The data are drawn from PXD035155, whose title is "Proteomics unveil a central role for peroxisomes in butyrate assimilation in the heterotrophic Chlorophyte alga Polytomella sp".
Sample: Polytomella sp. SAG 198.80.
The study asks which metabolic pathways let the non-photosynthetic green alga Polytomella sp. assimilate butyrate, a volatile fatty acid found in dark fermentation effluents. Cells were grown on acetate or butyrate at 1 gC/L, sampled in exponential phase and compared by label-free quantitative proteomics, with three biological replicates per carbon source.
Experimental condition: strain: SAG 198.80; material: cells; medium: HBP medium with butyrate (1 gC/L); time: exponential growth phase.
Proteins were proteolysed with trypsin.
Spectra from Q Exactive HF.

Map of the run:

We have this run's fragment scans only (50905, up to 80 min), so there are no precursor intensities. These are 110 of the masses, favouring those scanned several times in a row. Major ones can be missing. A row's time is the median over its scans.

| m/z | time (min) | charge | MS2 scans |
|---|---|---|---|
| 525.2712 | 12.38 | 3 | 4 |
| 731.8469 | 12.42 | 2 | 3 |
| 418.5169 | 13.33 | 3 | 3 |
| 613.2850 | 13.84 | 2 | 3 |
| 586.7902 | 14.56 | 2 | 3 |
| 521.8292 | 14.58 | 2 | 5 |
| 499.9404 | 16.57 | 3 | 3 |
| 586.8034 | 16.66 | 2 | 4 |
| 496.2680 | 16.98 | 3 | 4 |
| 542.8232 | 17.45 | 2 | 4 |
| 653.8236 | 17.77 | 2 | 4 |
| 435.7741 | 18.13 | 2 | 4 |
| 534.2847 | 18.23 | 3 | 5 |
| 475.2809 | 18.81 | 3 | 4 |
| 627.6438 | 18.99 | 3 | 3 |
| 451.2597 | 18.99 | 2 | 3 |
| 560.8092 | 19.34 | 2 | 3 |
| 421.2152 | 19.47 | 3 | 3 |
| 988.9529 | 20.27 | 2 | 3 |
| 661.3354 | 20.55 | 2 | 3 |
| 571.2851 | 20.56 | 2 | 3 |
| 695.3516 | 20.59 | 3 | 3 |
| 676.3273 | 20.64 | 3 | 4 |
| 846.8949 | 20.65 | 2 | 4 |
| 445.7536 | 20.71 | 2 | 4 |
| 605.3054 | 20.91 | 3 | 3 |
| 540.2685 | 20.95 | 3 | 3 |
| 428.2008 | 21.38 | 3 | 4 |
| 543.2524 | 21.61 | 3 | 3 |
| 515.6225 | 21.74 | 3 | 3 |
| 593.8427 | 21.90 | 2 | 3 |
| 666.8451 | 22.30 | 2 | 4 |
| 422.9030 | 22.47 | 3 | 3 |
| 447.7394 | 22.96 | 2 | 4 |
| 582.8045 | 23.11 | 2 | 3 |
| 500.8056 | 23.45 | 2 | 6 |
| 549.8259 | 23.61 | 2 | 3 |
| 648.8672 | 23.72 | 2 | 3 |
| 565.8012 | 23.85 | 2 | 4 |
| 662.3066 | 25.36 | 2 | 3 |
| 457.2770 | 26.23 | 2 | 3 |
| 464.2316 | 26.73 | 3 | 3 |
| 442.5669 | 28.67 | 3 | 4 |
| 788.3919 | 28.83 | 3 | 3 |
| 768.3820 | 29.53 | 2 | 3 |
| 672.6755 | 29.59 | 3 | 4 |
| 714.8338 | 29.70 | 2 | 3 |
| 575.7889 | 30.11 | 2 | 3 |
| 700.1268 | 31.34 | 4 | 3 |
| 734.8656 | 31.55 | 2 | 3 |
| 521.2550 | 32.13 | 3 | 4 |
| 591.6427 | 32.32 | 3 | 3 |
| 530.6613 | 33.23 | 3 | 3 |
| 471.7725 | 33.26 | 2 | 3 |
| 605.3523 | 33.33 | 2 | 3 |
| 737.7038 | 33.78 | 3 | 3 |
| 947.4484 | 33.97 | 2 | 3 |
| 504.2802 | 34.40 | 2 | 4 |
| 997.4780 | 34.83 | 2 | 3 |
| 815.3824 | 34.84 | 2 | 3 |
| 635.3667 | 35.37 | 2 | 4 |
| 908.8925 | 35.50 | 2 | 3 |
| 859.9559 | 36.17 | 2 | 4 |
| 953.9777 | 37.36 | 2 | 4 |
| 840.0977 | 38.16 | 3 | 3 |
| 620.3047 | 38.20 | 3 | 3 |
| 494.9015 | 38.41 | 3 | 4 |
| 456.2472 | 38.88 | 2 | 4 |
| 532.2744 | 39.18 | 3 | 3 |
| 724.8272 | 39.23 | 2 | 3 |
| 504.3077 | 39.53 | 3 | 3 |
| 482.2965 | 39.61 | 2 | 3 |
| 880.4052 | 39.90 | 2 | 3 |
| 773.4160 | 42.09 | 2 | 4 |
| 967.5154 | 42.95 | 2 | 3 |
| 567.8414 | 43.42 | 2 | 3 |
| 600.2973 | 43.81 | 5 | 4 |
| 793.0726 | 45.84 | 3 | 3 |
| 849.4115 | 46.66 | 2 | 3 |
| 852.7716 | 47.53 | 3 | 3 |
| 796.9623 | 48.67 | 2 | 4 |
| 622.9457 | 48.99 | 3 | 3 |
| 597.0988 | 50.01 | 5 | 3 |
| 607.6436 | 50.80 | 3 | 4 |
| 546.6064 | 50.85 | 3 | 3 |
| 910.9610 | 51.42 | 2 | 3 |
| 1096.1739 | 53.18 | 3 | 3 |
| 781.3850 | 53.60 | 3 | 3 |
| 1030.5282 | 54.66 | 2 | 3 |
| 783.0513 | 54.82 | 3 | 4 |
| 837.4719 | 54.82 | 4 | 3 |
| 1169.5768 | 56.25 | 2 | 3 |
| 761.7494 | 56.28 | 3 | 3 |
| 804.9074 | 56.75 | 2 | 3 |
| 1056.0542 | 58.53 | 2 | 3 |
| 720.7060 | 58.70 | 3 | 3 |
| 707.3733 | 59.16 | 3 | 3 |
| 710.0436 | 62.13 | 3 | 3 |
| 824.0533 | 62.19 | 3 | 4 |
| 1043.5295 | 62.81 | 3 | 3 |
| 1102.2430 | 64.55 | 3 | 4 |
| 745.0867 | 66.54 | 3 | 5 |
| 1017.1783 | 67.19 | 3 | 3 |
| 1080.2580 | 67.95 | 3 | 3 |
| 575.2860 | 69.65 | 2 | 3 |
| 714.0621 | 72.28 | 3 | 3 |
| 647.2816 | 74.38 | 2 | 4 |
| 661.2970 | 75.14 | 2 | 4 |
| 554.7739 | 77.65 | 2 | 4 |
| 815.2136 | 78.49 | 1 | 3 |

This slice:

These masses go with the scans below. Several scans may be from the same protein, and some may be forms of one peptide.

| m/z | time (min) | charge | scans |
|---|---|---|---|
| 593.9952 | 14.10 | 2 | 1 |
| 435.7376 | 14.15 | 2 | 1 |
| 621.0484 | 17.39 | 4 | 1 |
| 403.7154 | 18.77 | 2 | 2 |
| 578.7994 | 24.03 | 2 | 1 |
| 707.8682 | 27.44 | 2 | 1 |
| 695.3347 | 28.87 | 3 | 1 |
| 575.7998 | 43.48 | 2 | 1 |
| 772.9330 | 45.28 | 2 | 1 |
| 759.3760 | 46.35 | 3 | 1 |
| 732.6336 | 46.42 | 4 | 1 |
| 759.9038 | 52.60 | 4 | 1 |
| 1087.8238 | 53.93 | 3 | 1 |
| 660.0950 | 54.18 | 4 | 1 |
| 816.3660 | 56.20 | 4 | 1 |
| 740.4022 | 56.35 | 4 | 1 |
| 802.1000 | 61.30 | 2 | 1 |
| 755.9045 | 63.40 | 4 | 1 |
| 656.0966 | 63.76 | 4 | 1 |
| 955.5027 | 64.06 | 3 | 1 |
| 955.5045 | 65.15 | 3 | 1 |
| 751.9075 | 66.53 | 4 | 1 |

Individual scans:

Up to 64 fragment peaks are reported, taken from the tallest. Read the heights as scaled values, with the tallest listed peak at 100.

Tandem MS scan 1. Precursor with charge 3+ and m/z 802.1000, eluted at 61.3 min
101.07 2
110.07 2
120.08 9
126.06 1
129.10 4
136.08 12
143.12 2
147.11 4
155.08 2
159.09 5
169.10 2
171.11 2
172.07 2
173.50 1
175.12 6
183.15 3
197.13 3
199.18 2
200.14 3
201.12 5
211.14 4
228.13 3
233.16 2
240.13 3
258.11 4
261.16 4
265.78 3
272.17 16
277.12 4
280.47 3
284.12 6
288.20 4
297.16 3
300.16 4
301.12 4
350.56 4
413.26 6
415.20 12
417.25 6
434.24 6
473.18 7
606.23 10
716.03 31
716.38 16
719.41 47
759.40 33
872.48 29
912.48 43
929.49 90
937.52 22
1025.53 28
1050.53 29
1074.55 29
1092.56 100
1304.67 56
Marked peaks: y1 at 175.12, y2 at 288.20, y3 at 417.25, y6 at 759.40, y7 at 872.48, y8 at 929.49, y9 at 1092.56, y8-17 at 912.48, y9-18 at 1074.55, int. GL-28 at 143.12, int. GL at 171.11, int. LN-28 at 200.14, int. LN at 228.13, int. FL-28 at 233.16, int. FL at 261.16, immonium F at 120.08, immonium Y at 136.08
Proposed sequence: AFFLKPTMVYLYGLNIDELR picked at isotope +1, 0.85; alternatively something else, 0.15

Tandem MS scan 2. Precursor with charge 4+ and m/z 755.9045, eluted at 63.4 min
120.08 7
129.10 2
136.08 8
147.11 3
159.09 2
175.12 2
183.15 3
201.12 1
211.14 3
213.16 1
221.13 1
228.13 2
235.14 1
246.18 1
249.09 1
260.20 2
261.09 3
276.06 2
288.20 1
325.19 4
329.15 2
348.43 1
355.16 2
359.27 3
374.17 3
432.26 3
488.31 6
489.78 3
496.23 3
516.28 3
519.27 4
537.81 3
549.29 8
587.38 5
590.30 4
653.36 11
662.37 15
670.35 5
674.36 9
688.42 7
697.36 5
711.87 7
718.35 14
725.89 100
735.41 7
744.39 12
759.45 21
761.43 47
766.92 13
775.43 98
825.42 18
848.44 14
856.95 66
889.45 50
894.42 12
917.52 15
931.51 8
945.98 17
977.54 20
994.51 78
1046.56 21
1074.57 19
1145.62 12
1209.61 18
Marked peaks: y1 at 147.11, y2 at 260.20, y3 at 359.27, y4 at 488.31, y5 at 587.38, y6 at 688.42, y7 at 759.45, y9^2 at 519.27, y11 at 1209.61, b3 at 329.15, b6 at 653.36, b8^2 at 432.26, b9 at 977.54, b10^2 at 537.81, b14^2 at 725.89, b15^2 at 775.43, b16^2 at 856.95, y1-18 at 129.10, y11-64 at 1145.62, b15-17^2 at 766.92, b16-17^2 at 848.44, int. PI-28 at 183.15, int. TV at 201.12, int. PI at 211.14, int. VL at 213.16, int. IN at 228.13, int. PIN at 325.19, int. PINPFT at 670.35, immonium F at 120.08, immonium Y at 136.08
Proposed sequence: RGDKPVPINPFTAGVYVATM(ox)MATVEVLK, 0.60; alternatively RGDKPVPINPFTAGVYVATMM(ox)ATVEVLK, 0.40
The site of the modification is ambiguous.

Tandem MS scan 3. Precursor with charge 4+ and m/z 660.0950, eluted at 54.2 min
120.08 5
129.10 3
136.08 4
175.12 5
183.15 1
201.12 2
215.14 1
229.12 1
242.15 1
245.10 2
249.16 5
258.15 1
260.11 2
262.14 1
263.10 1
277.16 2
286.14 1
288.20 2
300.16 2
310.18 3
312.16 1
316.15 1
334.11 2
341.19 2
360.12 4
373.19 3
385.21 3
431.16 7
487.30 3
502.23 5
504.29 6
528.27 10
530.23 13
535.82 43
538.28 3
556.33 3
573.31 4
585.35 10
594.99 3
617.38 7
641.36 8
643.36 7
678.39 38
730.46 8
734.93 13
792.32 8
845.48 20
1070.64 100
Marked peaks: y1 at 175.12, y4 at 504.29, y5 at 617.38, y6 at 730.46, y7 at 845.48, y8^2 at 487.30, y9 at 1070.64, y9^2 at 535.82, y10^2 at 585.35, y12^2 at 678.39, y13^2 at 734.93, b2 at 277.16, a2 at 249.16, int. LS at 201.12, int. TL at 215.14, int. DI at 229.12, int. PM(ox) at 245.10, int. FD at 263.10, int. DAV at 286.14, int. LAD at 300.16, int. DVP at 312.16, int. M(ox)DA at 334.11, int. PM(ox)D at 360.12, int. PM(ox)DA at 431.16, int. PM(ox)DAV at 530.23, immonium F at 120.08, immonium Y at 136.08
Proposed sequence: IYPM(ox)DAVFDTLADVPKDILSNKR, 0.99

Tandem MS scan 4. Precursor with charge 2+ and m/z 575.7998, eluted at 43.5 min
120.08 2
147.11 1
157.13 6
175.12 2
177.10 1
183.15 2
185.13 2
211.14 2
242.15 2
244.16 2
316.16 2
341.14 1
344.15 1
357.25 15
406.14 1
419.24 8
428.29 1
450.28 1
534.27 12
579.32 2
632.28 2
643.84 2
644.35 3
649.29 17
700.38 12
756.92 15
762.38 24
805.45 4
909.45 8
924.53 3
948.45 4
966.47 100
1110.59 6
Marked peaks: y1 at 175.12, y3 at 419.24, y4 at 534.27, y5 at 649.29, y6 at 762.38, y7 at 909.45, y8 at 966.47, b2 at 185.13, b3 at 242.15, a2 at 157.13, int. IDD at 344.15, immonium F at 120.08
Proposed sequence: AIGFIDDMIR, 0.99

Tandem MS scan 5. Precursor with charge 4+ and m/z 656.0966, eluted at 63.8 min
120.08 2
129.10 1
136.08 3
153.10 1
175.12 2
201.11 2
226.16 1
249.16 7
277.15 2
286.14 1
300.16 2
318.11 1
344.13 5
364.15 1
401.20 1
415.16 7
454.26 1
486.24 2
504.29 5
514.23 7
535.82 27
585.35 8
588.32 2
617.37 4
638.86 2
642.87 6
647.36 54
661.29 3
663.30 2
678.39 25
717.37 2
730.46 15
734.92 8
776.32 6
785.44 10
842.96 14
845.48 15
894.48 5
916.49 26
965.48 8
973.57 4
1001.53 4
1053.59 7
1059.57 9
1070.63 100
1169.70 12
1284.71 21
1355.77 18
Relative to scan 3, this peptide measures about 15.99 Da lighter. The peaks in common include scan 3's y5, y6, y7, y9, y9^2, y10^2, y12^2 and y13^2.
Marked peaks: y1 at 175.12, y4 at 504.29, y5 at 617.37, y6 at 730.46, y7 at 845.48, y8 at 973.57, y9 at 1070.63, y9^2 at 535.82, y10 at 1169.70, y10^2 at 585.35, y11 at 1284.71, y11^2 at 642.87, y12 at 1355.77, y12^2 at 678.39, y13^2 at 734.92, y14^2 at 785.44, y15^2 at 842.96, y16^2 at 916.49, y18^2 at 1001.53, b2 at 277.15, y9-17 at 1053.59, a2 at 249.16, int. PK at 226.16, int. DAV at 286.14, int. LAD at 300.16, int. MDA at 318.11, int. PMD at 344.13, int. FDT at 364.15, int. DTLA at 401.20, int. PMDA at 415.16, int. PKDI at 454.26, int. PMDAV at 514.23, immonium F at 120.08, immonium Y at 136.08
Proposed sequence: IYPMDAVFDTLADVPKDILSNKR, 0.99

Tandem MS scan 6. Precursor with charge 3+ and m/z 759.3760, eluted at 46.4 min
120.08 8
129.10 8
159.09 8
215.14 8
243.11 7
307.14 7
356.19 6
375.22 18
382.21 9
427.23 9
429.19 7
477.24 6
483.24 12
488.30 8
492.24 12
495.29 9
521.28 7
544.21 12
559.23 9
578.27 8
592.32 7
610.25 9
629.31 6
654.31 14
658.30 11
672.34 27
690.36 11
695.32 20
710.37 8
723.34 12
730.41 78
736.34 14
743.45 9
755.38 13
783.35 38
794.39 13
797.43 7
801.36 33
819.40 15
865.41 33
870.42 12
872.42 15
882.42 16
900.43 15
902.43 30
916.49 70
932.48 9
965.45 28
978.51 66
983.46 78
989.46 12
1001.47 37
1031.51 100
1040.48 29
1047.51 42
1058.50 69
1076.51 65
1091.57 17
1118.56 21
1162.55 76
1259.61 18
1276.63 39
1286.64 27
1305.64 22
Marked peaks: y3 at 375.22, y4 at 488.30, y7 at 730.41, y8 at 916.49, y9 at 1031.51, y10 at 1162.55, b7 at 801.36, b8 at 900.43, b9 at 1001.47, y1-18 at 129.10, y14-17^2 at 794.39, b6-18 at 654.31, b7-18 at 783.35, b8-18 at 882.42, b9-18 at 983.46, b9-18^2 at 492.24, a2 at 215.14, int. GNAI at 356.19, int. WGNA at 429.19, immonium W at 159.09
Proposed sequence: ELKDGEEVTLMDWGNAIVEK, 0.90

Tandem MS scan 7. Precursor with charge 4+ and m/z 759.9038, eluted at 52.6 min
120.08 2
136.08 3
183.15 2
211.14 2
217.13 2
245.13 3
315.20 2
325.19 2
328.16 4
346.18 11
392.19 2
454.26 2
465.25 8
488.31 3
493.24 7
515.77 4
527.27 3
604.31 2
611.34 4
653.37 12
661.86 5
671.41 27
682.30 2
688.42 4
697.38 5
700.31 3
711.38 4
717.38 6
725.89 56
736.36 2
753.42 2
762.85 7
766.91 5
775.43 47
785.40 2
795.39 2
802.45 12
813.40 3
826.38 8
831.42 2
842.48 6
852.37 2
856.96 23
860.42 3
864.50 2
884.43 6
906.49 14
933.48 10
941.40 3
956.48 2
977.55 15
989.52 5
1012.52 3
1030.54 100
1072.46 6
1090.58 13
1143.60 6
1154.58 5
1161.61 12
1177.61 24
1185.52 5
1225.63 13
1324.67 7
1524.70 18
Marked peaks: y4 at 488.31, y6 at 688.42, y8 at 906.49, y9^2 at 527.27, y10 at 1154.58, y11 at 1225.63, y12 at 1324.67, y19^2 at 1030.54, b6 at 653.37, b9 at 977.55, b11^2 at 611.34, b12^2 at 661.86, b13^2 at 697.38, b13^3 at 465.25, b14^2 at 725.89, b15^2 at 775.43, b16^2 at 856.96, y6-17 at 671.41, y10-64 at 1090.58, y11-64 at 1161.61, y11-18^2 at 604.31, y14-17^2 at 785.40, b14-17^2 at 717.38, b15-17^2 at 766.91, b18-17^2 at 933.48, int. PI-28 at 183.15, int. PI at 211.14, int. PF-28 at 217.13, int. PF at 245.13, int. PIN at 325.19, int. PFT-18 at 328.16, int. PFT at 346.18, immonium F at 120.08, immonium Y at 136.08
Proposed sequence: RGDKPVPINPFTAGVYVATM(ox)M(ox)ATVEVLK, 0.99

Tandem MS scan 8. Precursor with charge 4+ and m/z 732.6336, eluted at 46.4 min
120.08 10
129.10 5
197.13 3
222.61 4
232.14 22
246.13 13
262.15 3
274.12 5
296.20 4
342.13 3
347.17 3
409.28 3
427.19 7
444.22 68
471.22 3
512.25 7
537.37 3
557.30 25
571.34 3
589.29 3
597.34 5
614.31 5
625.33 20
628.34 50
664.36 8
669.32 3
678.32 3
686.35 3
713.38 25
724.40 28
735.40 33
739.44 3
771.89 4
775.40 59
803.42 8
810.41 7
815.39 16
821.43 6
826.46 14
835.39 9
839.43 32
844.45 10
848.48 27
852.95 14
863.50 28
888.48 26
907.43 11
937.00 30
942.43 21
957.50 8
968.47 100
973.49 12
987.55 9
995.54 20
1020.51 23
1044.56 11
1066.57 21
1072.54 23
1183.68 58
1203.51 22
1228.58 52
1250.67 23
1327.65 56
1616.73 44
Marked peaks: y2 at 232.14, y3 at 347.17, y4 at 444.22, y4^2 at 222.61, y5 at 557.30, y6 at 628.34, y7 at 775.40, y8 at 888.48, y9 at 987.55, y11 at 1183.68, b4 at 512.25, b5 at 625.33, b6 at 724.40, b7 at 839.43, b8 at 968.47, b10 at 1228.58, b11 at 1327.65, b14 at 1616.73, b18^2 at 1020.51, y4-17 at 427.19, a5 at 597.34, int. PV at 197.13, int. PVV at 296.20, int. DEP at 342.13, int. PVVL at 409.28, immonium F at 120.08
Proposed sequence: KGYYIVDEPYVSSDKPVVLFAIPDGR, 0.99

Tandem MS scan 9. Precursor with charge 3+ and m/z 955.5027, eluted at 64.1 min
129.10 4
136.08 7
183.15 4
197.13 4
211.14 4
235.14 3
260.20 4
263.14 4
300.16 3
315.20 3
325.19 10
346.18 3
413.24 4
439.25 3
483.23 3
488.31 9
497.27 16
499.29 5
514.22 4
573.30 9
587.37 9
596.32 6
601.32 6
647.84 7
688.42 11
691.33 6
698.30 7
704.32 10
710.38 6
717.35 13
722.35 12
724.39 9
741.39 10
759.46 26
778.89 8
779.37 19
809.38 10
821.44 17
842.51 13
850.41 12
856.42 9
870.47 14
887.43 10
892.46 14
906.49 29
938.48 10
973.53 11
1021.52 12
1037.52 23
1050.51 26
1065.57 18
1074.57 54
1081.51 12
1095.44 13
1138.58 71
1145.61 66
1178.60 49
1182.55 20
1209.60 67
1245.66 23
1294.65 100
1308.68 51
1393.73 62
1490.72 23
Relative to scan 7, this peptide measures about 172.10 Da lighter. Shared peaks include scan 7's y4, y6 and y8.
Marked peaks: y2 at 260.20, y4 at 488.31, y5 at 587.37, y6 at 688.42, y7 at 759.46, y8 at 906.49, y9 at 1037.52, y10 at 1138.58, y11 at 1209.60, y12 at 1308.68, b5 at 497.27, b8 at 821.44, b10 at 1065.57, b13^2 at 647.84, b14 at 1393.73, b15^2 at 778.89, y1-18 at 129.10, y9-64 at 973.53, y10-64 at 1074.57, y11-64 at 1145.61, y11-18^2 at 596.32, b25-17^2 at 1294.65, int. PI-28 at 183.15, int. PV at 197.13, int. PI at 211.14, int. VY-28 at 235.14, int. VY at 263.14, int. PIN at 325.19, int. PFT at 346.18, int. PFTAGV at 573.30, immonium Y at 136.08
Proposed sequence: GDKPVPINPFTAGVYVATMM(ox)ATVEVLK, 0.98

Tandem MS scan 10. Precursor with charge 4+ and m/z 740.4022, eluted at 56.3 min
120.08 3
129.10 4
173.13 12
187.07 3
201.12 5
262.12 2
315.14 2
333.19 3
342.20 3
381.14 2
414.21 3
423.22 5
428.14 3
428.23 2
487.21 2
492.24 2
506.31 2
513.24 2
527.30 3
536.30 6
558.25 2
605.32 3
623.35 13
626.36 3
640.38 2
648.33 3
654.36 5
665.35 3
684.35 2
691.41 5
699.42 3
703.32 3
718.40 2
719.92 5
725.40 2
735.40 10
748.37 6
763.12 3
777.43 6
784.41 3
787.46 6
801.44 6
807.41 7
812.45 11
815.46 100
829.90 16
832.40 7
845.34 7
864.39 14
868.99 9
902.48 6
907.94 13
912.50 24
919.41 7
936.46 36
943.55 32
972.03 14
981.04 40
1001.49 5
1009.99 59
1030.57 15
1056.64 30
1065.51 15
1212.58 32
Marked peaks: y4 at 492.24, y5 at 605.32, y6 at 718.40, y7 at 815.46, y8 at 943.55, y9 at 1056.64, y12^2 at 691.41, y13^2 at 719.92, y15^2 at 812.45, y16^2 at 868.99, y17^2 at 912.50, y18^2 at 981.04, y18^3 at 654.36, y19^2 at 1030.57, b2 at 187.07, b6 at 558.25, y18-18^2 at 972.03, b5-17 at 428.14, int. SL-28 at 173.13, int. SL at 201.12
Proposed sequence: ADSGNIDILVHSLANGPEVIKPLLETSR, 0.99

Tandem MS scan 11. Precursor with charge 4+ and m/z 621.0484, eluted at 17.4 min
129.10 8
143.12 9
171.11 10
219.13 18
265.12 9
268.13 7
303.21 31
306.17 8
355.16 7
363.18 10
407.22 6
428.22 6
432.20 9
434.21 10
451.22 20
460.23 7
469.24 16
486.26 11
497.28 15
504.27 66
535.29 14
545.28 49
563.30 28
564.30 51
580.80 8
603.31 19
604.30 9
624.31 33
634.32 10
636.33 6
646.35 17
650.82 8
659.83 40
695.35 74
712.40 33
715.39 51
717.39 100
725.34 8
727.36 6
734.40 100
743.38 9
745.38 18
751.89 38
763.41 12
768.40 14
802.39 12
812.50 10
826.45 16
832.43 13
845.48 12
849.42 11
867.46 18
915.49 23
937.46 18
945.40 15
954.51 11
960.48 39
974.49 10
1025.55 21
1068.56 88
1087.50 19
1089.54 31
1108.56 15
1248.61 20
Marked peaks: y2 at 303.21, y5 at 646.35, y6 at 717.39, y7 at 845.48, y9 at 1089.54, y9^2 at 545.28, y10^2 at 580.80, y11^2 at 624.31, y12^2 at 659.83, y13^2 at 695.35, y14^2 at 751.89, y15^3 at 535.29, y12-18^2 at 650.82, y14-17^2 at 743.38, a2 at 265.12
Proposed sequence: YEGVANDETLAASAEDKAEVDKR, 0.99

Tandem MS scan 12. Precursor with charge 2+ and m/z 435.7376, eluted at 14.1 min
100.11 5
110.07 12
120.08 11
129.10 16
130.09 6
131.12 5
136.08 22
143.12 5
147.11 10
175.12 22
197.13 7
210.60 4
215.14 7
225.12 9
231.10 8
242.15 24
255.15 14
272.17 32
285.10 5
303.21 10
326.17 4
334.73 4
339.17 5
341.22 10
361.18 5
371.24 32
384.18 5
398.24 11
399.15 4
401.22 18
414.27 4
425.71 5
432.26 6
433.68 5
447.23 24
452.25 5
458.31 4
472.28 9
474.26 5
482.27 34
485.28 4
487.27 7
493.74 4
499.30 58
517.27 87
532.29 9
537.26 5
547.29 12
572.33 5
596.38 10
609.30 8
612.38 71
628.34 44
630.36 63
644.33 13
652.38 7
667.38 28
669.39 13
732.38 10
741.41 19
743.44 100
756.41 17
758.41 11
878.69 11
Marked peaks: y1 at 175.12, y2 at 272.17, y3 at 371.24, y4 at 499.30, y5 at 612.38, y2-17 at 255.15, y4-17 at 482.27, a2 at 231.10, int. LQV at 341.22
Proposed sequence: EELQVPR, 0.99

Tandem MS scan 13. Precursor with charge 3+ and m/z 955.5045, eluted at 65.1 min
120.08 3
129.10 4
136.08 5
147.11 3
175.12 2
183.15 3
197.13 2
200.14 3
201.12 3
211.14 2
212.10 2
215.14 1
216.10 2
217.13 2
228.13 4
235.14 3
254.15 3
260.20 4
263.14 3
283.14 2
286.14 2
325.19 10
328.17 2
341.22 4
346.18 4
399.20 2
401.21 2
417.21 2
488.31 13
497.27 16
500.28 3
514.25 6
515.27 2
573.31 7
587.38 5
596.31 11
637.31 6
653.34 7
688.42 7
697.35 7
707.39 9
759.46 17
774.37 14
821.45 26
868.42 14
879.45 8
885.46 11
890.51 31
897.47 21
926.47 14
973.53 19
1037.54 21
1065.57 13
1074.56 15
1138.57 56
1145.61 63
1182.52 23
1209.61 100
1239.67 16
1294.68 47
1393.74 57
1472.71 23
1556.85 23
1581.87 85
The same precursor as scan 9. A modification may sit on another residue here, which would move the fragments between the two sites. Shared peaks include that scan's y2, y4, y5, y6, y7, y9, y10 and y11.
Marked peaks: y1 at 147.11, y2 at 260.20, y4 at 488.31, y5 at 587.38, y6 at 688.42, y7 at 759.46, y8 at 890.51, y9 at 1037.54, y10 at 1138.57, y11 at 1209.61, b5 at 497.27, b8 at 821.45, b10 at 1065.57, b13 at 1294.68, b14 at 1393.74, y1-18 at 129.10, y9-64 at 973.53, y11-18^2 at 596.31, b3-18 at 283.14, int. PI-28 at 183.15, int. PV at 197.13, int. IN-28 at 200.14, int. TV at 201.12, int. PI at 211.14, int. NP at 212.10, int. IN at 228.13, int. VY-28 at 235.14, int. VY at 263.14, int. PIN at 325.19, int. PFT-18 at 328.17, int. PFT at 346.18, int. PFTA at 417.21, immonium F at 120.08, immonium Y at 136.08
Proposed sequence: GDKPVPINPFTAGVYVATM(ox)MATVEVLK, 0.90; alternatively GDKPVPINPFTAGVYVATMM(ox)ATVEVLK, 0.10
The site of the modification is ambiguous.

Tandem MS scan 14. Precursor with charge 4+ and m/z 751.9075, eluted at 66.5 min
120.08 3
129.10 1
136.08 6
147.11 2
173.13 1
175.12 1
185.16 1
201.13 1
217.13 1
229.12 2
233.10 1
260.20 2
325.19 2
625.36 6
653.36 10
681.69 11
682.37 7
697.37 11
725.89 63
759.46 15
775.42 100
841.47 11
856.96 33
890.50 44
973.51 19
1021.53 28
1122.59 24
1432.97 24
Relative to scan 7, this peptide measures about 31.99 Da lighter. The peaks in common include that scan's b6, b13^2, b14^2, b15^2 and b16^2. Moved by the same mass: that scan's y10 to 1122.59.
Marked peaks: y1 at 147.11, y2 at 260.20, y7 at 759.46, y8 at 890.50, y9 at 1021.53, y10 at 1122.59, b6 at 653.36, b13^2 at 697.37, b14^2 at 725.89, b15^2 at 775.42, b16^2 at 856.96, y1-18 at 129.10, int. TM at 233.10, int. PIN at 325.19, immonium F at 120.08, immonium Y at 136.08
Proposed sequence: RGDKPVPINPFTAGVYVATMMATVEVLK, 0.90

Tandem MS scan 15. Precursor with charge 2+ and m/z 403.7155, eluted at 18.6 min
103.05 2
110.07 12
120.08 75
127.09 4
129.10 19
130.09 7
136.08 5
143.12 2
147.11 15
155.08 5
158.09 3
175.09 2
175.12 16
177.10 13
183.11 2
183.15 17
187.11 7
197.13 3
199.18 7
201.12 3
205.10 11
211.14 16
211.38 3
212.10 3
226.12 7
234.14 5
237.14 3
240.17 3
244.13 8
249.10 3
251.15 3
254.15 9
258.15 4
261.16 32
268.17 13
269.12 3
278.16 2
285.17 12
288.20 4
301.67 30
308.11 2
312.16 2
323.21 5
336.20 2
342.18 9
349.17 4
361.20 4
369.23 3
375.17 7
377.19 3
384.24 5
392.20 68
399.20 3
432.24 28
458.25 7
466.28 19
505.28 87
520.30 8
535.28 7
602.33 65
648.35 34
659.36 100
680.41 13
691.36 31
Marked peaks: y1 at 147.11, y2 at 261.16, y3 at 392.20, y4 at 505.28, y5 at 602.33, y5^2 at 301.67, y6 at 659.36, b2 at 205.10, y1-18 at 129.10, y1-17 at 130.09, y2-17 at 244.13, y3-17 at 375.17, a2 at 177.10, int. GP-28 at 127.09, int. GP at 155.08, int. PL-28 at 183.15, int. PL at 211.14, int. GPL at 268.17, int. PLM at 342.18, int. GPLM at 399.20, immonium F at 120.08
Proposed sequence: FGPLMNK, 0.99

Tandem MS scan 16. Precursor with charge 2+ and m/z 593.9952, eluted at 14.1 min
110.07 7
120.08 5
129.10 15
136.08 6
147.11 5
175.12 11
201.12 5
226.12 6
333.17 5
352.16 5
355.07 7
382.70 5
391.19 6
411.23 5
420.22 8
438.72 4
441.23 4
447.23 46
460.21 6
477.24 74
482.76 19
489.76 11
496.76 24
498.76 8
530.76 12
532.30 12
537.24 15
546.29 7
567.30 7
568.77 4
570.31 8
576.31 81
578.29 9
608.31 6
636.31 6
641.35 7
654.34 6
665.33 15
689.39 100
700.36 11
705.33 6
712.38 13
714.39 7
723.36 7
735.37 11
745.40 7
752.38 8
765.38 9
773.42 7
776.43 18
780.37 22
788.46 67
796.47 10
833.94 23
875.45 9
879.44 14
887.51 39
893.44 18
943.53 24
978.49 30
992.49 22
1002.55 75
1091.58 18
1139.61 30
Marked peaks: none
Proposed sequence: no reliable match
Some peaks fit a peptide that may have been co-isolated: LDKGQVHDVVLVGGSTR/3 at m/z 594.00, with y1 at 175.12, y4 at 420.22, y5 at 477.24, y6 at 576.31, y7 at 689.39, y8 at 788.46, b8 at 893.44, y10 at 1002.55, b10 at 1091.58, y11 at 1139.61

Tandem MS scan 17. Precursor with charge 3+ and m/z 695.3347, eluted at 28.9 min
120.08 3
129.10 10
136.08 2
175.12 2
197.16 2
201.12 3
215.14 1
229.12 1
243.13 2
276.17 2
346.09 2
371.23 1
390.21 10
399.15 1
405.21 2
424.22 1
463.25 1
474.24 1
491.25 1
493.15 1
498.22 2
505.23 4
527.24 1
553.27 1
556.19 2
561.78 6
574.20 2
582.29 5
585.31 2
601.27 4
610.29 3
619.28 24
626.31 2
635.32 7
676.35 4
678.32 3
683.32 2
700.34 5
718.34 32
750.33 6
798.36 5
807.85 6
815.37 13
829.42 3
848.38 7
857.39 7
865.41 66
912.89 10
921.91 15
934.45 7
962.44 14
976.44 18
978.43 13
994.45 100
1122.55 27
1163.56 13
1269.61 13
Marked peaks: y1 at 175.12, y3 at 390.21, y4 at 505.23, y5 at 619.28, y6 at 718.34, y7 at 865.41, y8 at 994.45, y9 at 1122.55, y9^2 at 561.78, y10 at 1269.61, y13^2 at 807.85, y14^2 at 857.39, y15^2 at 921.91, b3 at 371.23, b5 at 585.31, b6 at 700.34, b7 at 815.37, b8 at 962.44, b10^2 at 610.29, y5-18 at 601.27, y7-17 at 848.38, y8-18 at 976.44, y9-17^2 at 553.27, y10-18^2 at 626.31, y15-18^2 at 912.89, b6-17 at 683.32, a8 at 934.45, int. EV-28 at 201.12, int. IE-28 at 215.14, int. EV at 229.12, int. IE at 243.13, int. FK at 276.17, int. DDD at 346.09, int. FKE at 405.21, int. DDDF at 493.15, immonium F at 120.08
Proposed sequence: KIEVDDDFKEFVNDQSR, 0.99

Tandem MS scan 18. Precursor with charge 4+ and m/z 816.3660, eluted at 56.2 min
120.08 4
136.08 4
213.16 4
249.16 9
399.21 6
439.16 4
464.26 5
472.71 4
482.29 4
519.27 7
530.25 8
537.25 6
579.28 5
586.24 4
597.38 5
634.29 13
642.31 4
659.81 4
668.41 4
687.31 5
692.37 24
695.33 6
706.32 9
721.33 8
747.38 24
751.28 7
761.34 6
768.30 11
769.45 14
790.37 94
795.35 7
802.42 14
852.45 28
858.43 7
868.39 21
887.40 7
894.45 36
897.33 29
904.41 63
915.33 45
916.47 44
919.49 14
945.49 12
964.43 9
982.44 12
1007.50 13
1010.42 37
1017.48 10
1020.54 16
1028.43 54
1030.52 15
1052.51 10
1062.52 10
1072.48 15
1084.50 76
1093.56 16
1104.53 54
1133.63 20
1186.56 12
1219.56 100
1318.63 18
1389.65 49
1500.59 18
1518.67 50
Marked peaks: y3 at 399.21, y4 at 530.25, y6 at 790.37, y7 at 904.41, y8 at 1017.48, y9 at 1104.53, y10 at 1219.56, y11 at 1318.63, y11^2 at 659.81, y12 at 1389.65, y12^2 at 695.33, y16^2 at 916.47, b4 at 439.16, b8 at 915.33, b9 at 1028.43, b7-18 at 768.30, b8-18 at 897.33, b9-18 at 1010.42, b13-18 at 1500.59, b13-17^2 at 751.28, immonium Y at 136.08
Proposed sequence: EN(deam)GHPYSEIC(cam)NESIIEAVDSLNPYMHSR, 0.85; alternatively something else, 0.15

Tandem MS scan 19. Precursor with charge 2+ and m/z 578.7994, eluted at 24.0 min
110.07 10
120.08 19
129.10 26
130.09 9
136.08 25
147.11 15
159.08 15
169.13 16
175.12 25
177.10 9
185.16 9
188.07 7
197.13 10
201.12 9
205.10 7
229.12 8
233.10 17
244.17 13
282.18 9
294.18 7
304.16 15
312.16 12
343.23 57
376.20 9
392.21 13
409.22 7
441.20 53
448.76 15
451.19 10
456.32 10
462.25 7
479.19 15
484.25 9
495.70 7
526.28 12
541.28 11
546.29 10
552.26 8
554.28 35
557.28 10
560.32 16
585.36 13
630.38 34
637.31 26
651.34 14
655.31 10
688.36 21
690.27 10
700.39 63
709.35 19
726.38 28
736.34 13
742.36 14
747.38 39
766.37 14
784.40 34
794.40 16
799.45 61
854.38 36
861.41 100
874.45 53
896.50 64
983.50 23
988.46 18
Marked peaks: y1 at 147.11, y3 at 343.23, y4 at 456.32, y5 at 585.36, y6 at 700.39, y7 at 799.45, y8 at 896.50, y8^2 at 448.76, y1-18 at 129.10, y1-17 at 130.09, a2 at 233.10, int. PVD at 312.16, int. EPVD at 441.20, int. PVDEI at 554.28, int. PVDEIP at 651.34
Proposed sequence: MEPVDEIPVK, 0.99

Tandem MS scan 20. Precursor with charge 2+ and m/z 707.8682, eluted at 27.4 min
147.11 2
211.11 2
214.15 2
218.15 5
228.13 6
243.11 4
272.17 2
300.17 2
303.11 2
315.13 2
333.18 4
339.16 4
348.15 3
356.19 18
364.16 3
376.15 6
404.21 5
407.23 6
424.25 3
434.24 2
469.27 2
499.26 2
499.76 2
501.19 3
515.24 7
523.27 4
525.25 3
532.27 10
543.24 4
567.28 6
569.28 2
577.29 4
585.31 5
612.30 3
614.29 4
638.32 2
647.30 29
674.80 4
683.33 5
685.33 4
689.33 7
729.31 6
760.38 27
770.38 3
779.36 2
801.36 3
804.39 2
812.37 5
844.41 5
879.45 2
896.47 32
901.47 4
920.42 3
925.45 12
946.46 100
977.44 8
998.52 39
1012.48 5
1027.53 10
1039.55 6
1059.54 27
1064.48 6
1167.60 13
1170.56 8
Marked peaks: y1 at 147.11, y2 at 218.15, y3 at 333.18, y4 at 404.21, y5 at 532.27, y6 at 647.30, y7 at 760.38, y8 at 946.46, y9 at 1059.54, b2 at 228.13, b3 at 356.19, b4 at 469.27, y5-17 at 515.24, y10-17 at 1170.56, b2-17 at 211.11, b3-17 at 339.16, int. NQ at 243.11, int. IW-28 at 272.17, int. IW at 300.17, int. DQA at 315.13
Proposed sequence: LNQIWIDQADAK, 0.99

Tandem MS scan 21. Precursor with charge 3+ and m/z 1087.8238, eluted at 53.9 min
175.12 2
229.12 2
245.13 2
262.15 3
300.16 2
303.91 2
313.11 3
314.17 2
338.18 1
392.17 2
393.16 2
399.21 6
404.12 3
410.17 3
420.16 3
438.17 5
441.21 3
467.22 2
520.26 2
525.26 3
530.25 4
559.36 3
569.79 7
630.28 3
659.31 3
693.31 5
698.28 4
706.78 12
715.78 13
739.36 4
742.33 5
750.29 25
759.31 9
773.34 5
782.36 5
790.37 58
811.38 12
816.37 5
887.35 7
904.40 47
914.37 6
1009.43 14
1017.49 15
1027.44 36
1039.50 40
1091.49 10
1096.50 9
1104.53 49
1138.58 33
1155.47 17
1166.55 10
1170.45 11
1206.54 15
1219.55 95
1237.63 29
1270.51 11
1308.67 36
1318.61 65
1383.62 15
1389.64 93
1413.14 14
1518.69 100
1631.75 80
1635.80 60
Relative to scan 18, the neutral mass is about 0.99 Da lighter. Recurring here: that scan's y4, y6, y7, y8, y9, y10, y11 and y12. Moved by the same mass: that scan's b4 to 438.17, b9 to 1027.44.
Marked peaks: y1 at 175.12, y2 at 262.15, y3 at 399.21, y4 at 530.25, y5 at 693.31, y6 at 790.37, y7 at 904.40, y8 at 1017.49, y9 at 1104.53, y10 at 1219.55, y11 at 1318.61, y12 at 1389.64, y13 at 1518.69, y14 at 1631.75, b4 at 438.17, b6 at 698.28, b8 at 914.37, b9 at 1027.44, b12^2 at 715.78, b13^2 at 759.31, y2-17 at 245.13, y6-17 at 773.34, b4-18 at 420.16, b9-18 at 1009.43, b10-17 at 1170.45, b12-18^2 at 706.78, b13-18^2 at 750.29, a4 at 410.17, int. EAV at 300.16, int. IEA at 314.17, int. PYM at 392.17, int. C(cam)NE at 404.12
Proposed sequence: ENGHPYSEIC(cam)NESIIEAVDSLNPYMHSR, 0.99

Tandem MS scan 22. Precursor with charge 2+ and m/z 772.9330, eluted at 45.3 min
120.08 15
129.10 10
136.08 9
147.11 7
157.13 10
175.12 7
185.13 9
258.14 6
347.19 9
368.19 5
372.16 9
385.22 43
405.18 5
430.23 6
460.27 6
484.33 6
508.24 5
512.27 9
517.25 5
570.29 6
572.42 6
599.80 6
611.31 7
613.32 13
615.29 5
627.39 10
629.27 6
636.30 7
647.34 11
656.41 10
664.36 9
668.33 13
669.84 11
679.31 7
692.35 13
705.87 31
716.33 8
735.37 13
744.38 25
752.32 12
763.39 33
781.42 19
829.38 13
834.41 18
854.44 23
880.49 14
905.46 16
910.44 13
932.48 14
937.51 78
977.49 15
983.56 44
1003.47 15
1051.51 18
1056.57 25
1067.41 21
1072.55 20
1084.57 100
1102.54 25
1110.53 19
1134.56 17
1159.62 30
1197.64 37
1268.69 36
Marked peaks: y1 at 147.11, y3 at 347.19, y4 at 460.27, y6 at 664.36, y11 at 1159.62, b3 at 385.22, b5 at 611.31, b6 at 668.33, b7 at 781.42, b8 at 880.49, b9 at 937.51, b10 at 1084.57, b11 at 1197.64, b12 at 1268.69, y1-18 at 129.10, y2-18 at 258.14, y6-17 at 647.34, b3-17 at 368.19, b7-18 at 763.39, int. LA-28 at 157.13, int. LA at 185.13, immonium F at 120.08
Proposed sequence: RIDPEGLVGFLAEK picked at isotope +1, 0.99

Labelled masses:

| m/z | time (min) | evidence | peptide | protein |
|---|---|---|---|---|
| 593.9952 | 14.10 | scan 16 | unassigned | - |
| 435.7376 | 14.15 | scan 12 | EELQVPR | glutamate--tRNA ligase (A6XGW7) |
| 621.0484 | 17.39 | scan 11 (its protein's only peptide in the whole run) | YEGVANDETLAASAEDKAEVDKR | RRM domain-containing protein (A0A7S0YDF2) (rests on one peptide) |
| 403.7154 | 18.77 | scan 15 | FGPLMNK | Enoyl-ACP reductase (A0A7S0VLZ7) |
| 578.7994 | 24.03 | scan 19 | MEPVDEIPVK | Uncharacterized protein (A0A7S0UZT2) |
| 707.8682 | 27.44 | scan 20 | LNQIWIDQADAK | glutamate--tRNA ligase (A6XGW7) |
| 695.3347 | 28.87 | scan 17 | KIEVDDDFKEFVNDQSR | glutamate--tRNA ligase (A6XGW7) |
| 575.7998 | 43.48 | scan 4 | AIGFIDDMIR | Enoyl-ACP reductase (A0A7S0VLZ7) |
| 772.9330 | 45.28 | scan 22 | RIDPEGLVGFLAEK picked at isotope +1 | Uncharacterized protein (A0A7S0UZT2) |
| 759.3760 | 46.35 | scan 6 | ELKDGEEVTLMDWGNAIVEK | glutamate--tRNA ligase (A6XGW7) |
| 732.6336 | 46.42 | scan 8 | KGYYIVDEPYVSSDKPVVLFAIPDGR | glutamate--tRNA ligase (A6XGW7) |
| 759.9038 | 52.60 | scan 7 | RGDKPVPINPFTAGVYVATM(ox)M(ox)ATVEVLK | Acetohydroxy-acid reductoisomerase (A0A7S0UNF4) |
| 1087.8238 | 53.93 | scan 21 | ENGHPYSEIC(cam)NESIIEAVDSLNPYMHSR | Acetohydroxy-acid reductoisomerase (A0A7S0UNF4) |
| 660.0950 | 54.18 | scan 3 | IYPM(ox)DAVFDTLADVPKDILSNKR | Enoyl-ACP reductase (A0A7S0VLZ7) |
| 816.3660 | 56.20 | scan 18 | EN(deam)GHPYSEIC(cam)NESIIEAVDSLNPYMHSR | Acetohydroxy-acid reductoisomerase (A0A7S0UNF4) |
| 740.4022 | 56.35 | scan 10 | ADSGNIDILVHSLANGPEVIKPLLETSR | Enoyl-ACP reductase (A0A7S0VLZ7) |
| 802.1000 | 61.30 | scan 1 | AFFLKPTMVYLYGLNIDELR picked at isotope +1 | Uncharacterized protein (A0A7S0UZT2) |
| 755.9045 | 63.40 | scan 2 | RGDKPVPINPFTAGVYVATM(ox)MATVEVLK (site uncertain) | Acetohydroxy-acid reductoisomerase (A0A7S0UNF4) |
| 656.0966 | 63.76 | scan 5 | IYPMDAVFDTLADVPKDILSNKR | Enoyl-ACP reductase (A0A7S0VLZ7) |
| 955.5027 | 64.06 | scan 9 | GDKPVPINPFTAGVYVATMM(ox)ATVEVLK | Acetohydroxy-acid reductoisomerase (A0A7S0UNF4) |
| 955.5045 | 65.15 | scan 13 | GDKPVPINPFTAGVYVATM(ox)MATVEVLK (site uncertain) | Acetohydroxy-acid reductoisomerase (A0A7S0UNF4) |
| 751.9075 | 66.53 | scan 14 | RGDKPVPINPFTAGVYVATMMATVEVLK | Acetohydroxy-acid reductoisomerase (A0A7S0UNF4) |

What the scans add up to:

- Scans 1, 19 and 22: 3 peptides of Uncharacterized protein (PPAR00522_LOCUS6965, A0A7S0UZT2, Polytomella parva). These scans cover residues 129-142, 193-202 and 253-272 of its 308 residues.
- Scans 2, 7, 9, 13, 14, 18 and 21: 3 peptides of Acetohydroxy-acid reductoisomerase (PPAR00522_LOCUS1196, A0A7S0UNF4, Polytomella parva). These scans cover residues 409-464 of its 560 residues.
- Scans 3, 4, 5, 10 and 15: 4 peptides of Enoyl-ACP reductase (PPAR00522_LOCUS22069, A0A7S0VLZ7, Polytomella parva). These scans cover residues 153-175, 193-220, 241-247 and 311-320 of its 380 residues.
- Scans 6, 8, 12, 17 and 20: 5 peptides of glutamate--tRNA ligase (A6XGW7, Polytomella parva). These scans cover residues 21-27, 42-73, 128-144 and 169-194 of its 195 residues.